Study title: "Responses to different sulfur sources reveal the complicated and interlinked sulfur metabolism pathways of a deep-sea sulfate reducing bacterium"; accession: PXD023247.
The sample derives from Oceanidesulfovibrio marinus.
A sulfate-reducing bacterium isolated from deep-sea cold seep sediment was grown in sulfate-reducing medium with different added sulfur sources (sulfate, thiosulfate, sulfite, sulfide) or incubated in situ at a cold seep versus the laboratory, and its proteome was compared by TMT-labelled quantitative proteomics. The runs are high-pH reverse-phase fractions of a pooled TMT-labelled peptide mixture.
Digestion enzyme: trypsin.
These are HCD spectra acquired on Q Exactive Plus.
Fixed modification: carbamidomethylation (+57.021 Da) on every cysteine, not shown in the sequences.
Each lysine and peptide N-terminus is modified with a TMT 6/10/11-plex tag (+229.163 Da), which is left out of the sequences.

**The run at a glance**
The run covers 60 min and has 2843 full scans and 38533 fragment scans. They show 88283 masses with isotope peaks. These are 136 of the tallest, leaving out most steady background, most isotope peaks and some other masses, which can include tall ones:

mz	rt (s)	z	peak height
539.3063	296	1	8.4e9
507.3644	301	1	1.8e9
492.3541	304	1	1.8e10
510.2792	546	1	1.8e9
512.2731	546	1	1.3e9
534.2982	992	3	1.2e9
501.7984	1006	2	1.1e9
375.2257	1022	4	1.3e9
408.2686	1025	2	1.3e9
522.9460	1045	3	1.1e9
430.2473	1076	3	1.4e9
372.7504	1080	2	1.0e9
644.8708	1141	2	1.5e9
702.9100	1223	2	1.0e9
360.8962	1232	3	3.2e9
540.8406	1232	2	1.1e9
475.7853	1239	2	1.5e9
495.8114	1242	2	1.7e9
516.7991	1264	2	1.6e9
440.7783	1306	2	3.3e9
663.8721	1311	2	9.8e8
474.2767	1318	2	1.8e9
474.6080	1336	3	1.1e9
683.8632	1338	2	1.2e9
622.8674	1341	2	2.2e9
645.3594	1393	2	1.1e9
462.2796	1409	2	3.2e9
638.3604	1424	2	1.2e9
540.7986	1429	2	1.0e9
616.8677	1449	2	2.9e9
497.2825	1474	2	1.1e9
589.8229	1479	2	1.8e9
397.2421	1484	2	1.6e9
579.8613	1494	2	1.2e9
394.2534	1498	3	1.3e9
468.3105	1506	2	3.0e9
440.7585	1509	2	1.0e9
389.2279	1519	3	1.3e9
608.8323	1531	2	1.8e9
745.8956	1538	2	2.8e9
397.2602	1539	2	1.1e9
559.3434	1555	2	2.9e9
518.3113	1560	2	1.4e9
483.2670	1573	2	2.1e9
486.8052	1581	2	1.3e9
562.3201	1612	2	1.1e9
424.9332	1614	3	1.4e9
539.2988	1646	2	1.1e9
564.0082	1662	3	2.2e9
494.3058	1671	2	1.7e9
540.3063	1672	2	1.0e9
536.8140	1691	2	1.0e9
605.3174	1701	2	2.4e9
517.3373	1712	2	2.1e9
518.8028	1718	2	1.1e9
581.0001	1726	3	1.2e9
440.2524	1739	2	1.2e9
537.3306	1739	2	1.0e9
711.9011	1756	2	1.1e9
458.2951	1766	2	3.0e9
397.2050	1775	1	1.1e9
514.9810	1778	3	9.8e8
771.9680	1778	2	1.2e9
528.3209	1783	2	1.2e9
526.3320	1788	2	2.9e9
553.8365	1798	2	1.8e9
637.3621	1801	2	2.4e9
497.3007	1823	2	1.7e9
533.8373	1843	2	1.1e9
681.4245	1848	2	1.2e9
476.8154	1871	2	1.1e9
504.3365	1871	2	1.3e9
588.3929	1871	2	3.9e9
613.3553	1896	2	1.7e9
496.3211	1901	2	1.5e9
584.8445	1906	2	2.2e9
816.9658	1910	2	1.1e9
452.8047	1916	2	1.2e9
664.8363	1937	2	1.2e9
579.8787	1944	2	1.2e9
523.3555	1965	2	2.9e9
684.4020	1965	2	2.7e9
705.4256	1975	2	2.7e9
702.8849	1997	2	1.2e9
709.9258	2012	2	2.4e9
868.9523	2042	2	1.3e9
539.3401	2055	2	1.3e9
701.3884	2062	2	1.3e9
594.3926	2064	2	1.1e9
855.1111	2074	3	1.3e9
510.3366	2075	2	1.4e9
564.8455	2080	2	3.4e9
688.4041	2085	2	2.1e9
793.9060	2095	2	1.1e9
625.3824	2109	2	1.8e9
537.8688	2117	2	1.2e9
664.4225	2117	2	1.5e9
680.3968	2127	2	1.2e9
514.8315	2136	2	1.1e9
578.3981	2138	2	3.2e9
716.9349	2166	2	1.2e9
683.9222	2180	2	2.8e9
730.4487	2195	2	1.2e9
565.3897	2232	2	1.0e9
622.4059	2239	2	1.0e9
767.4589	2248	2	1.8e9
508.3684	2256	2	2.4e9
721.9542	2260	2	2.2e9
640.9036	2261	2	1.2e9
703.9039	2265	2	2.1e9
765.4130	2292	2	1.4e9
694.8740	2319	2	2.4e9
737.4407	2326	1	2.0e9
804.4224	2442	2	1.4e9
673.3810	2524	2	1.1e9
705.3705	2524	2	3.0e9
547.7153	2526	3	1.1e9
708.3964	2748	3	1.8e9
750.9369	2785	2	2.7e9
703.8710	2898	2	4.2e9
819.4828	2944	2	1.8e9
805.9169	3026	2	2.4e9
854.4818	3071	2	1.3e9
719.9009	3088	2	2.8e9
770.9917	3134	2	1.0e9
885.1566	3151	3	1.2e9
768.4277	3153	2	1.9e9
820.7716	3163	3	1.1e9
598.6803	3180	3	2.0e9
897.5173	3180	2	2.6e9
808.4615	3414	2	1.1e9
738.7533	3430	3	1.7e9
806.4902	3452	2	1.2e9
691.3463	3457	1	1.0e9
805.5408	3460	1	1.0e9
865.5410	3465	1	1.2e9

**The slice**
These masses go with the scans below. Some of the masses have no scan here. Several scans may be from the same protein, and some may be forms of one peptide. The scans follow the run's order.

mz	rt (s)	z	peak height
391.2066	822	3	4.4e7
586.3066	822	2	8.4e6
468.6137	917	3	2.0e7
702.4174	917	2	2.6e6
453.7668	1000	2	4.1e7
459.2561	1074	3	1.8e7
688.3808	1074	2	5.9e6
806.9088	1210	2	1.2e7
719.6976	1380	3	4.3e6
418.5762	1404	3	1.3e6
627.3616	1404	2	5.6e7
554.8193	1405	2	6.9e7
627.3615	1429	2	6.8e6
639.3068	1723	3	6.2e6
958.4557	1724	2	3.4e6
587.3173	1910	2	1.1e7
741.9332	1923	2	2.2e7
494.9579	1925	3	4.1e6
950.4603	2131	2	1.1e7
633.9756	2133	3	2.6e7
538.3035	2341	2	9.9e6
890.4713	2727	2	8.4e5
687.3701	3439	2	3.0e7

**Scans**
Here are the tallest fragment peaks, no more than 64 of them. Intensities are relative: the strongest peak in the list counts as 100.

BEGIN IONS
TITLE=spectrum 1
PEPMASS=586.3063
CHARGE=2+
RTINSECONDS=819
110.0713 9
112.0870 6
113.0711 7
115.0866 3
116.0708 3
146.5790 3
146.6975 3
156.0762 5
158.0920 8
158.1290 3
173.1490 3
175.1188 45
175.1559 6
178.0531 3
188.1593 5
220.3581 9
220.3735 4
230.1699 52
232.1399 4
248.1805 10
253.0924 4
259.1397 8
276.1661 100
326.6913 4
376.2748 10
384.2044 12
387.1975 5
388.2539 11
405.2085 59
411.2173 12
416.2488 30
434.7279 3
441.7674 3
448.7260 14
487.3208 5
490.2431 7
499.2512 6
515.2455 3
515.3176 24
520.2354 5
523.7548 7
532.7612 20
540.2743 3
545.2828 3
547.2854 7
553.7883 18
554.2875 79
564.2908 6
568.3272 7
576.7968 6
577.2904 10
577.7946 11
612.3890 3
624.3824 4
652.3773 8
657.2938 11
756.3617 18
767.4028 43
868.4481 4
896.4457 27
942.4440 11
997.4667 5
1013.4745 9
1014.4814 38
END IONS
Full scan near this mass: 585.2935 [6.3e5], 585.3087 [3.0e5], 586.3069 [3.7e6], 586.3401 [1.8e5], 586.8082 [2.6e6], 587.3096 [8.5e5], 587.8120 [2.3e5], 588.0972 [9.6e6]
Call: WVHDETR, 0.99
Annotation: 110.0713 imm(H), 112.0870 imm(R-NH3), 158.0920 y1-NH3, 175.1188 y1, 230.1699 intact tag, 253.0924 int. HD, 259.1397 y2-NH3, 276.1661 y2, 384.2044 b4(2+), 387.1975 y3-H2O, 388.2539 a1, 405.2085 y3, 416.2488 b1, 448.7260 b5(2+), 487.3208 a2, 490.2431 b6-H2O(2+), 499.2512 b6(2+), 515.3176 b2, 520.2354 y4, 577.7946 parent-NH3(2+), 624.3824 a3, 652.3773 b3, 657.2938 y5, 756.3617 y6, 767.4028 b4, 868.4481 a5, 896.4457 b5

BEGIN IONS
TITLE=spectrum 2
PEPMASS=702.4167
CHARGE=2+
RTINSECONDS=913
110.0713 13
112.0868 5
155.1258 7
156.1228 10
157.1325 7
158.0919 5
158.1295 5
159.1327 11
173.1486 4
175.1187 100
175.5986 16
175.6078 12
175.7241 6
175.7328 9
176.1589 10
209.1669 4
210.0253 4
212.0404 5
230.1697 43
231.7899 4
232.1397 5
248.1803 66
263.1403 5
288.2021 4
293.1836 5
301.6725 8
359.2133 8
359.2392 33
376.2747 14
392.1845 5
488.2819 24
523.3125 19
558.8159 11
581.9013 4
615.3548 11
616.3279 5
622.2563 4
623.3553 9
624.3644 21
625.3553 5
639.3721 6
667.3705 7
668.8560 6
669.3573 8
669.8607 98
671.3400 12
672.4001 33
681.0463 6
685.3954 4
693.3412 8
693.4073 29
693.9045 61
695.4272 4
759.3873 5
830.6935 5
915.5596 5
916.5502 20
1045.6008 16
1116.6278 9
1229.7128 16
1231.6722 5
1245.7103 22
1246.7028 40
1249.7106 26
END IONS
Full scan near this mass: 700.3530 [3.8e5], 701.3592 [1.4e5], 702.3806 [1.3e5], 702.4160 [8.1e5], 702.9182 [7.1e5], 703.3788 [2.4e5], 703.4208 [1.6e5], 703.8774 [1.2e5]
Call: EKAEEALR, 0.95
Annotation: 112.0868 imm(R-NH3), 158.0919 y1-NH3, 175.1187 y1, 230.1697 intact tag, 288.2021 y2, 359.2133 b1, 359.2392 y3, 488.2819 y4, 523.3125 y7(2+), 558.8159 b6(2+), 615.3548 b7(2+), 671.3400 y6-NH3, 693.4073 parent-H2O(2+), 693.9045 parent-NH3(2+), 916.5502 b4, 1045.6008 b5, 1116.6278 b6, 1229.7128 b7

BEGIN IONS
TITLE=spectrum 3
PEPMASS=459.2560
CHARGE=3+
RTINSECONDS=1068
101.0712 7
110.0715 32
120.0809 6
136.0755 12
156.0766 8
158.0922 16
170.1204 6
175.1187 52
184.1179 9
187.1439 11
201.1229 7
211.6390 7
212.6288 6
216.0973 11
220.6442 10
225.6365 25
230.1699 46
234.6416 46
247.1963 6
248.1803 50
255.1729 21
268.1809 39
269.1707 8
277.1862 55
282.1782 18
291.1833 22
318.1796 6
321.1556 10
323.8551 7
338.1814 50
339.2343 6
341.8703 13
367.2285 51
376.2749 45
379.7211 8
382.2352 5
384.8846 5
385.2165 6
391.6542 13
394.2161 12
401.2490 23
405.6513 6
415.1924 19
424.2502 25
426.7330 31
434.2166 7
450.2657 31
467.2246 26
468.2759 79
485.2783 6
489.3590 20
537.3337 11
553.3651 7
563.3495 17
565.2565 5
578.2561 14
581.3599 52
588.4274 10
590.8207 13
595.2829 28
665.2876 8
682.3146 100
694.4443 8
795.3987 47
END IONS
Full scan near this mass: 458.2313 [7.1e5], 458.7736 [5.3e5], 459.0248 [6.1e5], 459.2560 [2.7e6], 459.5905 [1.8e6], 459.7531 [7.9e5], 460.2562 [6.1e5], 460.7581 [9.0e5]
Call: HTLLSQEYR, 0.99
Annotation: 101.0712 imm(Q), 110.0715 imm(H), 136.0755 imm(Y), 158.0922 y1-NH3, 175.1187 y1, 184.1179 b1(2+), 201.1229 int. LS, 216.0973 int. SQ, 225.6365 b2-H2O(2+), 230.1699 intact tag, 234.6416 b2(2+), 282.1782 b3-H2O(2+), 291.1833 b3(2+), 321.1556 y2-NH3, 338.1814 y2, 339.2343 a1, 367.2285 b1, 382.2352 b5-H2O(2+), 450.2657 b2-H2O, 467.2246 y3, 468.2759 b2, 553.3651 a3, 563.3495 b3-H2O, 578.2561 y4-NH3, 581.3599 b3, 595.2829 y4, 665.2876 y5-NH3, 682.3146 y5, 694.4443 b4, 795.3987 y6

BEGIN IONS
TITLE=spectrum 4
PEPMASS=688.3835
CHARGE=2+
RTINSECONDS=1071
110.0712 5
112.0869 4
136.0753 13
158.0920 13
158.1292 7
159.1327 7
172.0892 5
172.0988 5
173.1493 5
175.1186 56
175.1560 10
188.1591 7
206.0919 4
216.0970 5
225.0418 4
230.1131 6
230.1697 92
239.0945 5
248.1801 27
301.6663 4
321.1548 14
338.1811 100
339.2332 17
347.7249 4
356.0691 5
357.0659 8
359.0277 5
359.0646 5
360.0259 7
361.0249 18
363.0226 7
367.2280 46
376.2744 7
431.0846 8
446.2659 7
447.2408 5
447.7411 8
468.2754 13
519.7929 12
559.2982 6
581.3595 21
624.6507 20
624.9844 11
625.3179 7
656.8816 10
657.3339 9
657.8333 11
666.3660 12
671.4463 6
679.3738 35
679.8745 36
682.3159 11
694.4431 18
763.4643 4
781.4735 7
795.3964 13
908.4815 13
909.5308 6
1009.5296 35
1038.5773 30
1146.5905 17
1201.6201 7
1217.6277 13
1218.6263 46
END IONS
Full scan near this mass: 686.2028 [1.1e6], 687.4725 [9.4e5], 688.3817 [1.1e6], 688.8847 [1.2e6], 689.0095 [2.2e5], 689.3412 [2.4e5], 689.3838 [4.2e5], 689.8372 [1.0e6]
Same neutral mass as scan 3, at another charge and at about the same time. Shared peaks include scan 3's b1, b2, b3, b4, y1, y2, y5 and y6.
Call: HTLLSQEYR, 0.99
Annotation: 110.0712 imm(H), 112.0869 imm(R-NH3), 136.0753 imm(Y), 158.0920 y1-NH3, 175.1186 y1, 216.0970 int. SQ, 230.1697 intact tag, 321.1548 y2-NH3, 338.1811 y2, 339.2332 a1, 347.7249 b4(2+), 367.2280 b1, 446.2659 b6-H2O(2+), 468.2754 b2, 519.7929 b7(2+), 581.3595 b3, 679.3738 parent-H2O(2+), 679.8745 parent-H2O(2+) iso1, 682.3159 y5, 694.4431 b4, 763.4643 b5-H2O, 781.4735 b5, 795.3964 y6, 908.4815 y7, 909.5308 b6, 1009.5296 y8, 1038.5773 b7

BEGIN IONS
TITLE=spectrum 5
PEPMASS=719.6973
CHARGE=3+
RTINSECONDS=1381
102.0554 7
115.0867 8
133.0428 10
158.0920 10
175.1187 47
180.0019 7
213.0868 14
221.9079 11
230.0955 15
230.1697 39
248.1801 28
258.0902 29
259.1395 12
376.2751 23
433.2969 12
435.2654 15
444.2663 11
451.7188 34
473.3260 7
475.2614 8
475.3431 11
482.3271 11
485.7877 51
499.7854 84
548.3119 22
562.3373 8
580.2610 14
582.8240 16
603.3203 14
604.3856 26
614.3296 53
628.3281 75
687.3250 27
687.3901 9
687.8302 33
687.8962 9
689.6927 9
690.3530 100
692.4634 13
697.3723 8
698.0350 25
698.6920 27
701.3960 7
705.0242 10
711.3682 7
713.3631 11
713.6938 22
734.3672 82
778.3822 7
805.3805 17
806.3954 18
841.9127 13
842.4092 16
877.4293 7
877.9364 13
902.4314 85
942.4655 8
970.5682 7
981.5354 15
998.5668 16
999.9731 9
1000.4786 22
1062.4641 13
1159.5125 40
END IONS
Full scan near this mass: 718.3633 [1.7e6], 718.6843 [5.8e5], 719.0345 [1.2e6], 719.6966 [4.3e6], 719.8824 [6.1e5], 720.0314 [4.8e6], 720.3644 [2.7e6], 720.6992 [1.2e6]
Call: LRPLCEPCPDSGAAQTR, 0.99
Annotation: 102.0554 imm(E), 133.0428 imm(C(cam)), 158.0920 y1-NH3, 175.1187 y1, 213.0868 int. PD, 230.0955 int. PC-CO, 230.1697 intact tag, 258.0902 int. PC, 259.1395 y2-NH3, 435.2654 b5(2+), 451.7188 y9(2+), 475.2614 y4, 482.3271 b2-NH3, 499.7854 b6(2+), 548.3119 b7(2+), 580.2610 y11(2+), 603.3203 y6, 628.3281 b8(2+), 690.3530 y7, 692.4634 b4-NH3, 713.6938 parent-H2O(3+), 734.3672 b10(2+), 805.3805 y8, 806.3954 b12(2+), 841.9127 b13(2+), 842.4092 b13(2+) iso1, 877.4293 b14(2+), 877.9364 b14(2+) iso1, 902.4314 y9, 970.5682 a6, 981.5354 b6-NH3, 998.5668 b6, 1062.4641 y10, 1159.5125 y11

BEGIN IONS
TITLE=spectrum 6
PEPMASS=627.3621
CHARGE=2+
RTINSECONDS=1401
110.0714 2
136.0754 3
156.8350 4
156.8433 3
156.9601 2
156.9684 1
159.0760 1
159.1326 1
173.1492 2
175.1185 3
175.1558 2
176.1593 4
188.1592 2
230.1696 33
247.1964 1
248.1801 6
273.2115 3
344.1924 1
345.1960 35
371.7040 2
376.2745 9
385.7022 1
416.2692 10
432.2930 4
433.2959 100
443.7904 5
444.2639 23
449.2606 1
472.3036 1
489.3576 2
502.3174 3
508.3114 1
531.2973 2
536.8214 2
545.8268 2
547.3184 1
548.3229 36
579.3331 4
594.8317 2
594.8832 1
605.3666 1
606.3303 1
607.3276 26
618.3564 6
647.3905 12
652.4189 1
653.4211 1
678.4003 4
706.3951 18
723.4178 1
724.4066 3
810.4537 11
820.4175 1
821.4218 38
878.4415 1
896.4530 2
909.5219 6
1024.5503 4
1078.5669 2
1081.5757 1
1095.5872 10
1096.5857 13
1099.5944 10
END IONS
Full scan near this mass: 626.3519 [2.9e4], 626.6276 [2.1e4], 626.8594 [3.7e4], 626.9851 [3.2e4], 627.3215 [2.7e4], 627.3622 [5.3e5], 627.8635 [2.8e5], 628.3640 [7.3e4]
Call: DVYVN(+0.98)GK, 0.99
Annotation: 136.0754 imm(Y), 230.1696 intact tag, 345.1960 b1, 376.2745 y1, 416.2692 a2, 433.2959 y2, 444.2639 b2, 531.2973 y3-NH3, 548.3229 y3, 579.3331 a3, 607.3276 b3, 618.3564 parent-H2O(2+), 647.3905 y4, 678.4003 a4, 706.3951 b4, 810.4537 y5, 821.4218 b5, 878.4415 b6, 909.5219 y6

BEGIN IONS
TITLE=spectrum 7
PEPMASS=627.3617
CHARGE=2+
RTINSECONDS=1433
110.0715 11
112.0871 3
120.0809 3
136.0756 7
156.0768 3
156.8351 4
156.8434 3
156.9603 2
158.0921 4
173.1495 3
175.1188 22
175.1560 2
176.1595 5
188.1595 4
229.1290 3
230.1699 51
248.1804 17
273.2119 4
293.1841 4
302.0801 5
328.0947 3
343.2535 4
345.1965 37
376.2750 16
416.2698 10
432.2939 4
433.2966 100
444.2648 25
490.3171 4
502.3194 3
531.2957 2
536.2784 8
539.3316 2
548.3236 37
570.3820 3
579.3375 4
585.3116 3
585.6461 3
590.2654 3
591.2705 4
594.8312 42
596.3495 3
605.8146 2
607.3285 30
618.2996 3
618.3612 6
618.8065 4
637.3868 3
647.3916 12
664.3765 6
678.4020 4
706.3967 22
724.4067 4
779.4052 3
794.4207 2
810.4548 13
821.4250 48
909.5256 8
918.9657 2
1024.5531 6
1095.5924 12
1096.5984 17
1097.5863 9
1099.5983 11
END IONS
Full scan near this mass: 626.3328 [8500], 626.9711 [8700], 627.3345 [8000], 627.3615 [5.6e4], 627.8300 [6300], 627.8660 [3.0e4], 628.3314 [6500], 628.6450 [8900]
The same precursor as scan 6. The peaks in common include that scan's b4, b5, y1, y2, y3, y4, y5 and y6.
Call: DVYVN(+0.98)GK, 0.99
Annotation: 136.0756 imm(Y), 230.1699 intact tag, 345.1965 b1, 376.2750 y1, 416.2698 a2, 433.2966 y2, 444.2648 b2, 531.2957 y3-NH3, 548.3236 y3, 579.3375 a3, 607.3285 b3, 647.3916 y4, 678.4020 a4, 706.3967 b4, 810.4548 y5, 821.4250 b5, 909.5256 y6

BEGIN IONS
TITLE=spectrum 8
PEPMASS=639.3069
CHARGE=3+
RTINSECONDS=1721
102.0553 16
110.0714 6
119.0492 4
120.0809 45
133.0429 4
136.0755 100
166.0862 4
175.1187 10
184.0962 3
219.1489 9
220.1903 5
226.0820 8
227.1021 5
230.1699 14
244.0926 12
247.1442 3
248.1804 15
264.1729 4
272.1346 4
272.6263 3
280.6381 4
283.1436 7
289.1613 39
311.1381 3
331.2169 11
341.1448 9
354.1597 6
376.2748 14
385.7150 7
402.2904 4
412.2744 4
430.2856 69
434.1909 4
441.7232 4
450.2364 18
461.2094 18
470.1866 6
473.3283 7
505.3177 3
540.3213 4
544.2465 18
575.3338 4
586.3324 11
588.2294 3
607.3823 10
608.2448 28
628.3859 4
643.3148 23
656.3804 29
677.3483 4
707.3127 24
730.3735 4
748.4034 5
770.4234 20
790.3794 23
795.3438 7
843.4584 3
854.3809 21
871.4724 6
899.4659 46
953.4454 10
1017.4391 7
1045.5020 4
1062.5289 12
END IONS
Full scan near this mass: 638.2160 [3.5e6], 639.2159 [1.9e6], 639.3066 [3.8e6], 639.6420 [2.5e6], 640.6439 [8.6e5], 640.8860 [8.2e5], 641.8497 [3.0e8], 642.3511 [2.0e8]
Call: TVPENEYFVM(+15.99)GDNR, 0.99
Annotation: 102.0553 imm(E), 120.0809 imm(F), 136.0755 imm(Y), 175.1187 y1, 219.1489 int. FV-CO, 226.0820 int. EN-H2O, 227.1021 int. PE, 230.1699 intact tag, 244.0926 int. EN, 247.1442 int. FV, 272.1346 y2-NH3, 283.1436 int. YF-CO, 289.1613 y2, 311.1381 int. YF, 331.2169 b1, 341.1448 int. PEN, 354.1597 y6(2+), 402.2904 a2, 412.2744 b2-H2O, 430.2856 b2, 461.2094 y4, 470.1866 int. PENE, 544.2465 y5-CH4SO, 608.2448 y5, 628.3859 a4, 643.3148 y6-CH4SO, 656.3804 b4, 707.3127 y6, 770.4234 b5, 790.3794 y7-CH4SO, 854.3809 y7, 871.4724 a6, 899.4659 b6, 953.4454 y8-CH4SO, 1017.4391 y8, 1045.5020 b7-NH3, 1062.5289 b7

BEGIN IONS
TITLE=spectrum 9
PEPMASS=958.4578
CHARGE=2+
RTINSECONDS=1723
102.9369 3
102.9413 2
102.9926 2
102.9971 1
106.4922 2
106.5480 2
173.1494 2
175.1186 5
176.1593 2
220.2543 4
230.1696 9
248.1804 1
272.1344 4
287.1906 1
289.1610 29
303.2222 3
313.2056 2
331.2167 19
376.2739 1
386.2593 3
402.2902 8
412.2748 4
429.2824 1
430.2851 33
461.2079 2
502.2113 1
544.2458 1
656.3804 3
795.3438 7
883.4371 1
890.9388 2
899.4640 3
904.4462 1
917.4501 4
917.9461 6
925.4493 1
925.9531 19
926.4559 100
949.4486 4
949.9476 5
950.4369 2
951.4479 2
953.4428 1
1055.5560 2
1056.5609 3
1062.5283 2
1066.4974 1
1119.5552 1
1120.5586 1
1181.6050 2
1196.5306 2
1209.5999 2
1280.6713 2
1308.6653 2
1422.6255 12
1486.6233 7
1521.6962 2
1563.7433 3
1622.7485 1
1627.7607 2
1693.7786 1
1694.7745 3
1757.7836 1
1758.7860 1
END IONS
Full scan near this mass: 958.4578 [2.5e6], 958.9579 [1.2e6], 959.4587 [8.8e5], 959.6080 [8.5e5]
The same neutral mass as scan 8, at another charge and at about the same time. Recurring here: scan 8's b1, b2, b4, b6, b7, y1, y2 and y4.
Call: TVPENEYFVM(+15.99)GDNR, 0.99
Annotation: 175.1186 y1, 230.1696 intact tag, 272.1344 y2-NH3, 289.1610 y2, 303.2222 a1, 331.2167 b1, 402.2902 a2, 412.2748 b2-H2O, 430.2851 b2, 461.2079 y4, 544.2458 y5-CH4SO, 656.3804 b4, 899.4640 b6, 926.4559 parent-CH4SO(2+), 949.4486 parent-H2O(2+), 949.9476 parent-NH3(2+), 953.4428 y8-CH4SO, 1062.5283 b7, 1181.6050 a8, 1196.5306 y10-CH4SO, 1209.5999 b8, 1280.6713 a9, 1308.6653 b9, 1422.6255 y12-CH4SO, 1486.6233 y12, 1521.6962 y13-CH4SO, 1563.7433 b12-CH4SO, 1627.7607 b12

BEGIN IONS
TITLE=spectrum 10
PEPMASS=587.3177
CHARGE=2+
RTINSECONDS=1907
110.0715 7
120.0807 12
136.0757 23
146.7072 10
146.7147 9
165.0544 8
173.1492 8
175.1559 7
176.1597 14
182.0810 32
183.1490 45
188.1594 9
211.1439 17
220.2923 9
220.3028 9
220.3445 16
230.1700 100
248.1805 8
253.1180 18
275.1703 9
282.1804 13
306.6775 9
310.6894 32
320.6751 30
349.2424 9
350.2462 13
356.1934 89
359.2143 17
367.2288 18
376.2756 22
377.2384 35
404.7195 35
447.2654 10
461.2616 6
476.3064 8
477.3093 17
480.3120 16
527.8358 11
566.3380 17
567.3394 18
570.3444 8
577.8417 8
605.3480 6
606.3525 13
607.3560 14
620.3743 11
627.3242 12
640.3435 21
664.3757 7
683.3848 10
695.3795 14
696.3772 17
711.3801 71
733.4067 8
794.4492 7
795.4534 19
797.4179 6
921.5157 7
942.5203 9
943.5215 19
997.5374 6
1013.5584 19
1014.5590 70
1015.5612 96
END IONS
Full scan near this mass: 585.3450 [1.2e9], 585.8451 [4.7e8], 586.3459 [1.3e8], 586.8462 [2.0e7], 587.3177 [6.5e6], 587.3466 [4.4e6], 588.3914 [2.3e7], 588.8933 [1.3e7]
Call: HICAPIAY, 0.99
Annotation: 110.0715 imm(H), 136.0757 imm(Y), 182.0810 y1, 230.1700 intact tag, 253.1180 y2, 282.1804 int. API, 356.1934 b4(2+), 367.2288 b1, 404.7195 b5(2+), 461.2616 b6(2+), 480.3120 b2, 640.3435 b3, 683.3848 a4, 711.3801 b4, 921.5157 b6

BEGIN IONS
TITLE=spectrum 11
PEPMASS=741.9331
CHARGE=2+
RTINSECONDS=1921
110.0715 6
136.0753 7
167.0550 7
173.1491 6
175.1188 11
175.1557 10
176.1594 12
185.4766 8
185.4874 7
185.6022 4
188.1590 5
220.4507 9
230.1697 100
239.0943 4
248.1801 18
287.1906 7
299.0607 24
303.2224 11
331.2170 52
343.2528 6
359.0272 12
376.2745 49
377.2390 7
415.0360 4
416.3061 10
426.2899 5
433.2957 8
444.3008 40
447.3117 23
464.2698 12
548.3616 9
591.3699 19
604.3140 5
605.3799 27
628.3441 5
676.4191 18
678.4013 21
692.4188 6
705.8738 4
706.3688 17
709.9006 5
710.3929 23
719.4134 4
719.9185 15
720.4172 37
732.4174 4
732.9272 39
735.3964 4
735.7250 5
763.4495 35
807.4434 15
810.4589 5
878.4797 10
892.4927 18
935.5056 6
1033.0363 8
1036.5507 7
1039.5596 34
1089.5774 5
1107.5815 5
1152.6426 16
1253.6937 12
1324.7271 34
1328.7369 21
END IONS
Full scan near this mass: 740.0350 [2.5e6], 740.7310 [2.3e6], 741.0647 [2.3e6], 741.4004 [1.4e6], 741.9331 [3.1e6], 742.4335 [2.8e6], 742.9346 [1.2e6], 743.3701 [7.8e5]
Call: TIFESAGTAK, 0.99
Annotation: 230.1697 intact tag, 303.2224 a1, 331.2170 b1, 376.2745 y1, 416.3061 a2, 426.2899 b2-H2O, 444.3008 b2, 447.3117 y2, 548.3616 y3, 591.3699 b3, 605.3799 y4, 676.4191 y5, 692.4188 a4, 720.4172 b4, 732.9272 parent-H2O(2+), 763.4495 y6, 807.4434 b5, 878.4797 b6, 892.4927 y7, 935.5056 b7, 1036.5507 b8, 1039.5596 y8, 1089.5774 b9-H2O, 1107.5815 b9, 1152.6426 y9

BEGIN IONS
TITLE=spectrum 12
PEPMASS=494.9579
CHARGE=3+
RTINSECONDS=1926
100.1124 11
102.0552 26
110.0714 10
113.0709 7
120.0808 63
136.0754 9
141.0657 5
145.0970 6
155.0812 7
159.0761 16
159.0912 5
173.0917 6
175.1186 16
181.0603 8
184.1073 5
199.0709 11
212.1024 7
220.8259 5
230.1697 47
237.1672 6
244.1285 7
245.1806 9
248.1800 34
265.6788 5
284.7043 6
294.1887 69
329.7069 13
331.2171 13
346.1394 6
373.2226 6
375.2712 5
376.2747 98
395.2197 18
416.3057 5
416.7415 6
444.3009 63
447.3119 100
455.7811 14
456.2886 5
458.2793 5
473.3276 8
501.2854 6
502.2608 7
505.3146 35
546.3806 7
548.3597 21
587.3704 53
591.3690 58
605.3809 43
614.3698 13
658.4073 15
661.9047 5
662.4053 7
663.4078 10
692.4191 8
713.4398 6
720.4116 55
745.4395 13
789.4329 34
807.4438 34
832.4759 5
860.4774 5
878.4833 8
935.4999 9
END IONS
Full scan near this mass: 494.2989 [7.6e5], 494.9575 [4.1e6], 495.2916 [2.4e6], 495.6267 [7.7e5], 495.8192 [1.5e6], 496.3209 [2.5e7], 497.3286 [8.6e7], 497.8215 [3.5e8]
Same neutral mass as scan 11, at another charge and at about the same time. Shared peaks include that scan's b4, b5, b6, b7, y1, y2, y3 and y4.
Call: TIFESAGTAK, 0.99
Annotation: 102.0552 imm(E), 120.0808 imm(F), 141.0657 int. SA-H2O, 145.0970 int. TA-CO, 155.0812 int. TA-H2O, 159.0761 int. SA, 173.0917 int. TA, 230.1697 intact tag, 265.6788 y3-H2O(2+), 294.1887 y4-H2O(2+), 329.7069 y5-H2O(2+), 331.2171 b1, 373.2226 y6-H2O(2+), 376.2747 y1, 416.3057 a2, 444.3009 b2, 447.3119 y2, 548.3597 y3, 587.3704 y4-H2O, 591.3690 b3, 605.3809 y4, 658.4073 y5-H2O, 692.4191 a4, 720.4116 b4, 745.4395 y6-H2O, 789.4329 b5-H2O, 807.4438 b5, 860.4774 b6-H2O, 878.4833 b6, 935.4999 b7

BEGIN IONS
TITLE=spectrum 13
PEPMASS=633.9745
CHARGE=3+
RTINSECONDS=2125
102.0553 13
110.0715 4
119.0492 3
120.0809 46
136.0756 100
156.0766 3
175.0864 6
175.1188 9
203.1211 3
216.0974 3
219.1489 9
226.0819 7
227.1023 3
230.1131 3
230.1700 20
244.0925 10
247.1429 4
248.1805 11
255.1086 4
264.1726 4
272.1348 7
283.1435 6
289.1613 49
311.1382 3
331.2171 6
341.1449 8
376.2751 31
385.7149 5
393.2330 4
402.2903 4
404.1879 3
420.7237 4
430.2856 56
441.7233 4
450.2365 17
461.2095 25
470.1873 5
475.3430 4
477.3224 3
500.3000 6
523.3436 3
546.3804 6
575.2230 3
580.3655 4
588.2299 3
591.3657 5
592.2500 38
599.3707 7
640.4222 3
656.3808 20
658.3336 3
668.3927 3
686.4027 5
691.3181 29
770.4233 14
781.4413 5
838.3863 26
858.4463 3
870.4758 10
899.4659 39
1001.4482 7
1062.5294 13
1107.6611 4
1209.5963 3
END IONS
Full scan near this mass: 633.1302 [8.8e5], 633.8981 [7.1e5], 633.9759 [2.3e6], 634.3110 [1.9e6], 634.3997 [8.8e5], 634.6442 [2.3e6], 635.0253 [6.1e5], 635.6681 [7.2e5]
Compared with scan 8, the neutral mass is about 16.00 Da lighter. Recurring here: scan 8's b2, b4, b5, b6, b7, y1, y2 and y4. Moved by the same mass: scan 8's y5 to 592.2500, y6 to 691.3181, y7 to 838.3863, y8 to 1001.4482.
Call: TVPENEYFVMGDNR, 0.99
Annotation: 102.0553 imm(E), 120.0809 imm(F), 136.0756 imm(Y), 175.1188 y1, 216.0974 int. EN-CO, 219.1489 int. FV-CO, 226.0819 int. EN-H2O, 227.1023 int. PE, 230.1700 intact tag, 244.0925 int. EN, 247.1429 int. FV, 272.1348 y2-NH3, 283.1435 int. YF-CO, 289.1613 y2, 311.1382 int. YF, 331.2171 b1, 341.1449 int. PEN, 402.2903 a2, 404.1879 y3, 430.2856 b2, 461.2095 y4, 470.1873 int. PENE, 575.2230 y5-NH3, 592.2500 y5, 656.3808 b4, 691.3181 y6, 770.4233 b5, 838.3863 y7, 899.4659 b6, 1001.4482 y8, 1062.5294 b7, 1209.5963 b8

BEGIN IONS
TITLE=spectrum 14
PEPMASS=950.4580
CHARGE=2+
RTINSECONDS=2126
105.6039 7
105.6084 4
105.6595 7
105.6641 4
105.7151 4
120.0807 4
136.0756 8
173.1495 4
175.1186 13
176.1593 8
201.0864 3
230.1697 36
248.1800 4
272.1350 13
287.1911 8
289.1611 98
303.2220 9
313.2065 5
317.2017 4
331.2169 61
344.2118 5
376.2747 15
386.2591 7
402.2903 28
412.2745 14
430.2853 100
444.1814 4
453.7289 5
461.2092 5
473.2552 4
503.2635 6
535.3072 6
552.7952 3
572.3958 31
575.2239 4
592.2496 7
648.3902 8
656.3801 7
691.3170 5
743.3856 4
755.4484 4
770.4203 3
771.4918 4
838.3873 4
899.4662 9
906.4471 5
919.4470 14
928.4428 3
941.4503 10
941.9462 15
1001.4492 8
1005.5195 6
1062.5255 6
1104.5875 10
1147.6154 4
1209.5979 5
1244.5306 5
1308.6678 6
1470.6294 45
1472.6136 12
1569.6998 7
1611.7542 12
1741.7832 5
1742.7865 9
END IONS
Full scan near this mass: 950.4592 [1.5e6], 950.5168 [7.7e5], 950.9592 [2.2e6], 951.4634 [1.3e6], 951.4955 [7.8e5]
Same neutral mass as scan 13, in a different charge state and at about the same time. Recurring here: scan 13's b8, y1, y2, y4, y5, y6, y7 and y8.
Call: TVPENEYFVMGDNR, 0.99
Annotation: 120.0807 imm(F), 136.0756 imm(Y), 175.1186 y1, 230.1697 intact tag, 272.1350 y2-NH3, 289.1611 y2, 303.2220 a1, 331.2169 b1, 402.2903 a2, 412.2745 b2-H2O, 430.2853 b2, 444.1814 y4-NH3, 461.2092 y4, 575.2239 y5-NH3, 592.2496 y5, 656.3801 b4, 691.3170 y6, 770.4203 b5, 838.3873 y7, 899.4662 b6, 941.4503 parent-H2O(2+), 941.9462 parent-NH3(2+), 1001.4492 y8, 1062.5255 b7, 1209.5979 b8, 1244.5306 y10, 1308.6678 b9, 1470.6294 y12, 1569.6998 y13, 1611.7542 b12

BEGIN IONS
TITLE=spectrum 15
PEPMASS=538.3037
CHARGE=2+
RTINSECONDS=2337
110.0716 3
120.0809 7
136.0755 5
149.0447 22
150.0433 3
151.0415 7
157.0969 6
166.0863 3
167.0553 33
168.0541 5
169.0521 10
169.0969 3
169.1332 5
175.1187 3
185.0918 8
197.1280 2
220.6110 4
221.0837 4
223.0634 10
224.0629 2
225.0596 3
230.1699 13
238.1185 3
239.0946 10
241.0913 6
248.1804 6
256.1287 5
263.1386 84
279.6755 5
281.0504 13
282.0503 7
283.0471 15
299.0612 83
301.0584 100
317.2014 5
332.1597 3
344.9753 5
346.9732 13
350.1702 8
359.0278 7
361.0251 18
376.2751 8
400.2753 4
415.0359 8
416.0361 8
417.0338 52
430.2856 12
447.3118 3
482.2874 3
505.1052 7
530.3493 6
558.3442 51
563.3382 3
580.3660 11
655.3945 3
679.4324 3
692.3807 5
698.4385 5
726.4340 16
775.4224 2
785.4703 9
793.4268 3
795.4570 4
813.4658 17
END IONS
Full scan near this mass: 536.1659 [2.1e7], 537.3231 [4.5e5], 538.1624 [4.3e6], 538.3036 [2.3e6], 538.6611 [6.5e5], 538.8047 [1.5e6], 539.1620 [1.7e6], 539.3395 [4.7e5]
Call: SLQPASPF, 0.99
Annotation: 120.0809 imm(F), 166.0863 y1, 230.1699 intact tag, 238.1185 int. PAS-H2O, 256.1287 int. PAS, 263.1386 y2, 317.2014 b1, 332.1597 y3-H2O, 350.1702 y3, 430.2856 b2, 530.3493 a3, 558.3442 b3, 655.3945 b4, 698.4385 a5, 726.4340 b5, 785.4703 a6, 795.4570 b6-H2O, 813.4658 b6

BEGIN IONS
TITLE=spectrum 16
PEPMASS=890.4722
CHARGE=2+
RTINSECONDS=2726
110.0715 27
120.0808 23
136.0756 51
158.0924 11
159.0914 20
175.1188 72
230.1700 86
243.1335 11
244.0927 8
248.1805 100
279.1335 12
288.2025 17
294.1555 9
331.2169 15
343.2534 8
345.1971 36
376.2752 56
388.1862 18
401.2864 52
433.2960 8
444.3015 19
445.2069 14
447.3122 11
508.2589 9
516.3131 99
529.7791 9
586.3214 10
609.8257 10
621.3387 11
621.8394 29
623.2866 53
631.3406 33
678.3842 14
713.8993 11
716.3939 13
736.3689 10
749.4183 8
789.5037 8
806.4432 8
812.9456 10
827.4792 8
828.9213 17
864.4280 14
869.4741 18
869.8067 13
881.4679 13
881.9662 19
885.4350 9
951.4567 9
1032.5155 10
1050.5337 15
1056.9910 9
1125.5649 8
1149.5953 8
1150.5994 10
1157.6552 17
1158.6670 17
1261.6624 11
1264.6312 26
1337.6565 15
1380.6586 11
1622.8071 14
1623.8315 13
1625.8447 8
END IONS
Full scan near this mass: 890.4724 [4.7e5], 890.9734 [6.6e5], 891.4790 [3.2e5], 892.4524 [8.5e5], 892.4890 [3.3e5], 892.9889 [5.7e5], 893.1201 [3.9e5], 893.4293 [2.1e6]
Call: DYDIQSVVN(+0.98)DLLR, 0.99
Annotation: 136.0756 imm(Y), 158.0924 y1-NH3, 175.1188 y1, 230.1700 intact tag, 288.2025 y2, 345.1971 b1, 401.2864 y3, 508.2589 b2, 516.3131 y4, 623.2866 b3, 631.3406 y5, 736.3689 b4, 864.4280 b5, 881.4679 parent-H2O(2+), 881.9662 parent-H2O(2+) iso1, 951.4567 b6, 1032.5155 b7-H2O, 1050.5337 b7, 1149.5953 b8, 1150.5994 b8 iso1, 1157.6552 y10, 1158.6670 y10 iso1, 1264.6312 b9

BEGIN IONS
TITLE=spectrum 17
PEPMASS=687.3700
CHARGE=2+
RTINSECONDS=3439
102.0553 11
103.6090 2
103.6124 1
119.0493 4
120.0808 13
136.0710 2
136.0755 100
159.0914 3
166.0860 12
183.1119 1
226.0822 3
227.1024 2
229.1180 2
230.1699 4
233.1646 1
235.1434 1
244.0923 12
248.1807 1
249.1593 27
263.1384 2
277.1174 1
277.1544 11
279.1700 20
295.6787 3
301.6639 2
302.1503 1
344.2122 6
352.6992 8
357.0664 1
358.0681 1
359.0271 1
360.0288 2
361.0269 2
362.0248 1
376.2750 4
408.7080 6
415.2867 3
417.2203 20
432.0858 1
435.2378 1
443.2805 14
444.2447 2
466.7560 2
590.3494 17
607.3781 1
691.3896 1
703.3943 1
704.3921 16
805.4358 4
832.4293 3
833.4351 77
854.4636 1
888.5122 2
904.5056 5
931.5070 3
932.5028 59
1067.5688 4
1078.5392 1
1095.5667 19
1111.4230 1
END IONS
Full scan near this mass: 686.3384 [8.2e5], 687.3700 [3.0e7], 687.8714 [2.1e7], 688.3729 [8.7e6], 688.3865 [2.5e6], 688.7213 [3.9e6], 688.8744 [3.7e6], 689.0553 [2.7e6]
Call: NVFNEVYLF, 0.99
Annotation: 102.0553 imm(E), 120.0808 imm(F), 136.0755 imm(Y), 166.0860 y1, 226.0822 int. NE-H2O, 229.1180 int. EV, 230.1699 intact tag, 235.1434 int. VY-CO, 244.0923 int. NE, 249.1593 int. YL-CO, 263.1384 int. VY, 277.1544 int. YL, 279.1700 y2, 344.2122 b1, 415.2867 a2, 443.2805 b2, 590.3494 b3, 704.3921 b4, 805.4358 a5, 833.4351 b5, 904.5056 a6, 932.5028 b6, 1067.5688 a7, 1078.5392 b7-NH3, 1095.5667 b7

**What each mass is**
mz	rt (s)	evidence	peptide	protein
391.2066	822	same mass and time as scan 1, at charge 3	WVHDETR	histidine kinase (A0ABX6NKB1)
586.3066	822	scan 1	WVHDETR	histidine kinase (A0ABX6NKB1)
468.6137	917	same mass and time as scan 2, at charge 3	EKAEEALR	histidine kinase (A0ABX6NKB1)
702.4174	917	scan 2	EKAEEALR	histidine kinase (A0ABX6NKB1)
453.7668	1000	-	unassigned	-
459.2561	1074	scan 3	HTLLSQEYR	histidine kinase (A0ABX6NKB1)
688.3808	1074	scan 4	HTLLSQEYR	histidine kinase (A0ABX6NKB1)
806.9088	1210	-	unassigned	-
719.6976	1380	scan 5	LRPLCEPCPDSGAAQTR	histidine kinase (A0ABX6NKB1)
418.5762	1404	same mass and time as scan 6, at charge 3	DVYVN(+0.98)GK	lepB
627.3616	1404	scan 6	DVYVN(+0.98)GK	lepB
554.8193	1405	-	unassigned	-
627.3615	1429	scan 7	DVYVN(+0.98)GK	lepB
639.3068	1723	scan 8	TVPENEYFVM(+15.99)GDNR	lepB
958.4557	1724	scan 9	TVPENEYFVM(+15.99)GDNR	lepB
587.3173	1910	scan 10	HICAPIAY	EAL domain-containing protein (A0ABX6NKX1)
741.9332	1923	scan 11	TIFESAGTAK	EAL domain-containing protein (A0ABX6NKX1)
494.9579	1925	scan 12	TIFESAGTAK	EAL domain-containing protein (A0ABX6NKX1)
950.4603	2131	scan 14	TVPENEYFVMGDNR	lepB
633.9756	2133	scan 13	TVPENEYFVMGDNR	lepB
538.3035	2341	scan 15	SLQPASPF	histidine kinase (A0ABX6NKB1)
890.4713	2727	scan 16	DYDIQSVVN(+0.98)DLLR	EAL domain-containing protein (A0ABX6NKX1)
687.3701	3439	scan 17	NVFNEVYLF	histidine kinase (A0ABX6NKB1)

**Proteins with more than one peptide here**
- Scans 1, 2, 3, 4, 5, 15 and 17: 6 peptides of histidine kinase (E8L03_14565, A0ABX6NKB1). These scans cover residues 102-118, 245-252, 342-348, 570-578, 634-641 and 840-848 of its 872 residues.
- Scans 6, 7, 8, 9, 13 and 14: 2 peptides of Signal peptidase I (lepB, A0A6P1ZBY3). These scans cover residues 111-117 and 143-156 of its 200 residues.
- Scans 10, 11, 12 and 16: 3 peptides of EAL domain-containing protein (E8L03_16040, A0ABX6NKX1). These scans cover residues 201-213, 306-313 and 368-377 of its 920 residues.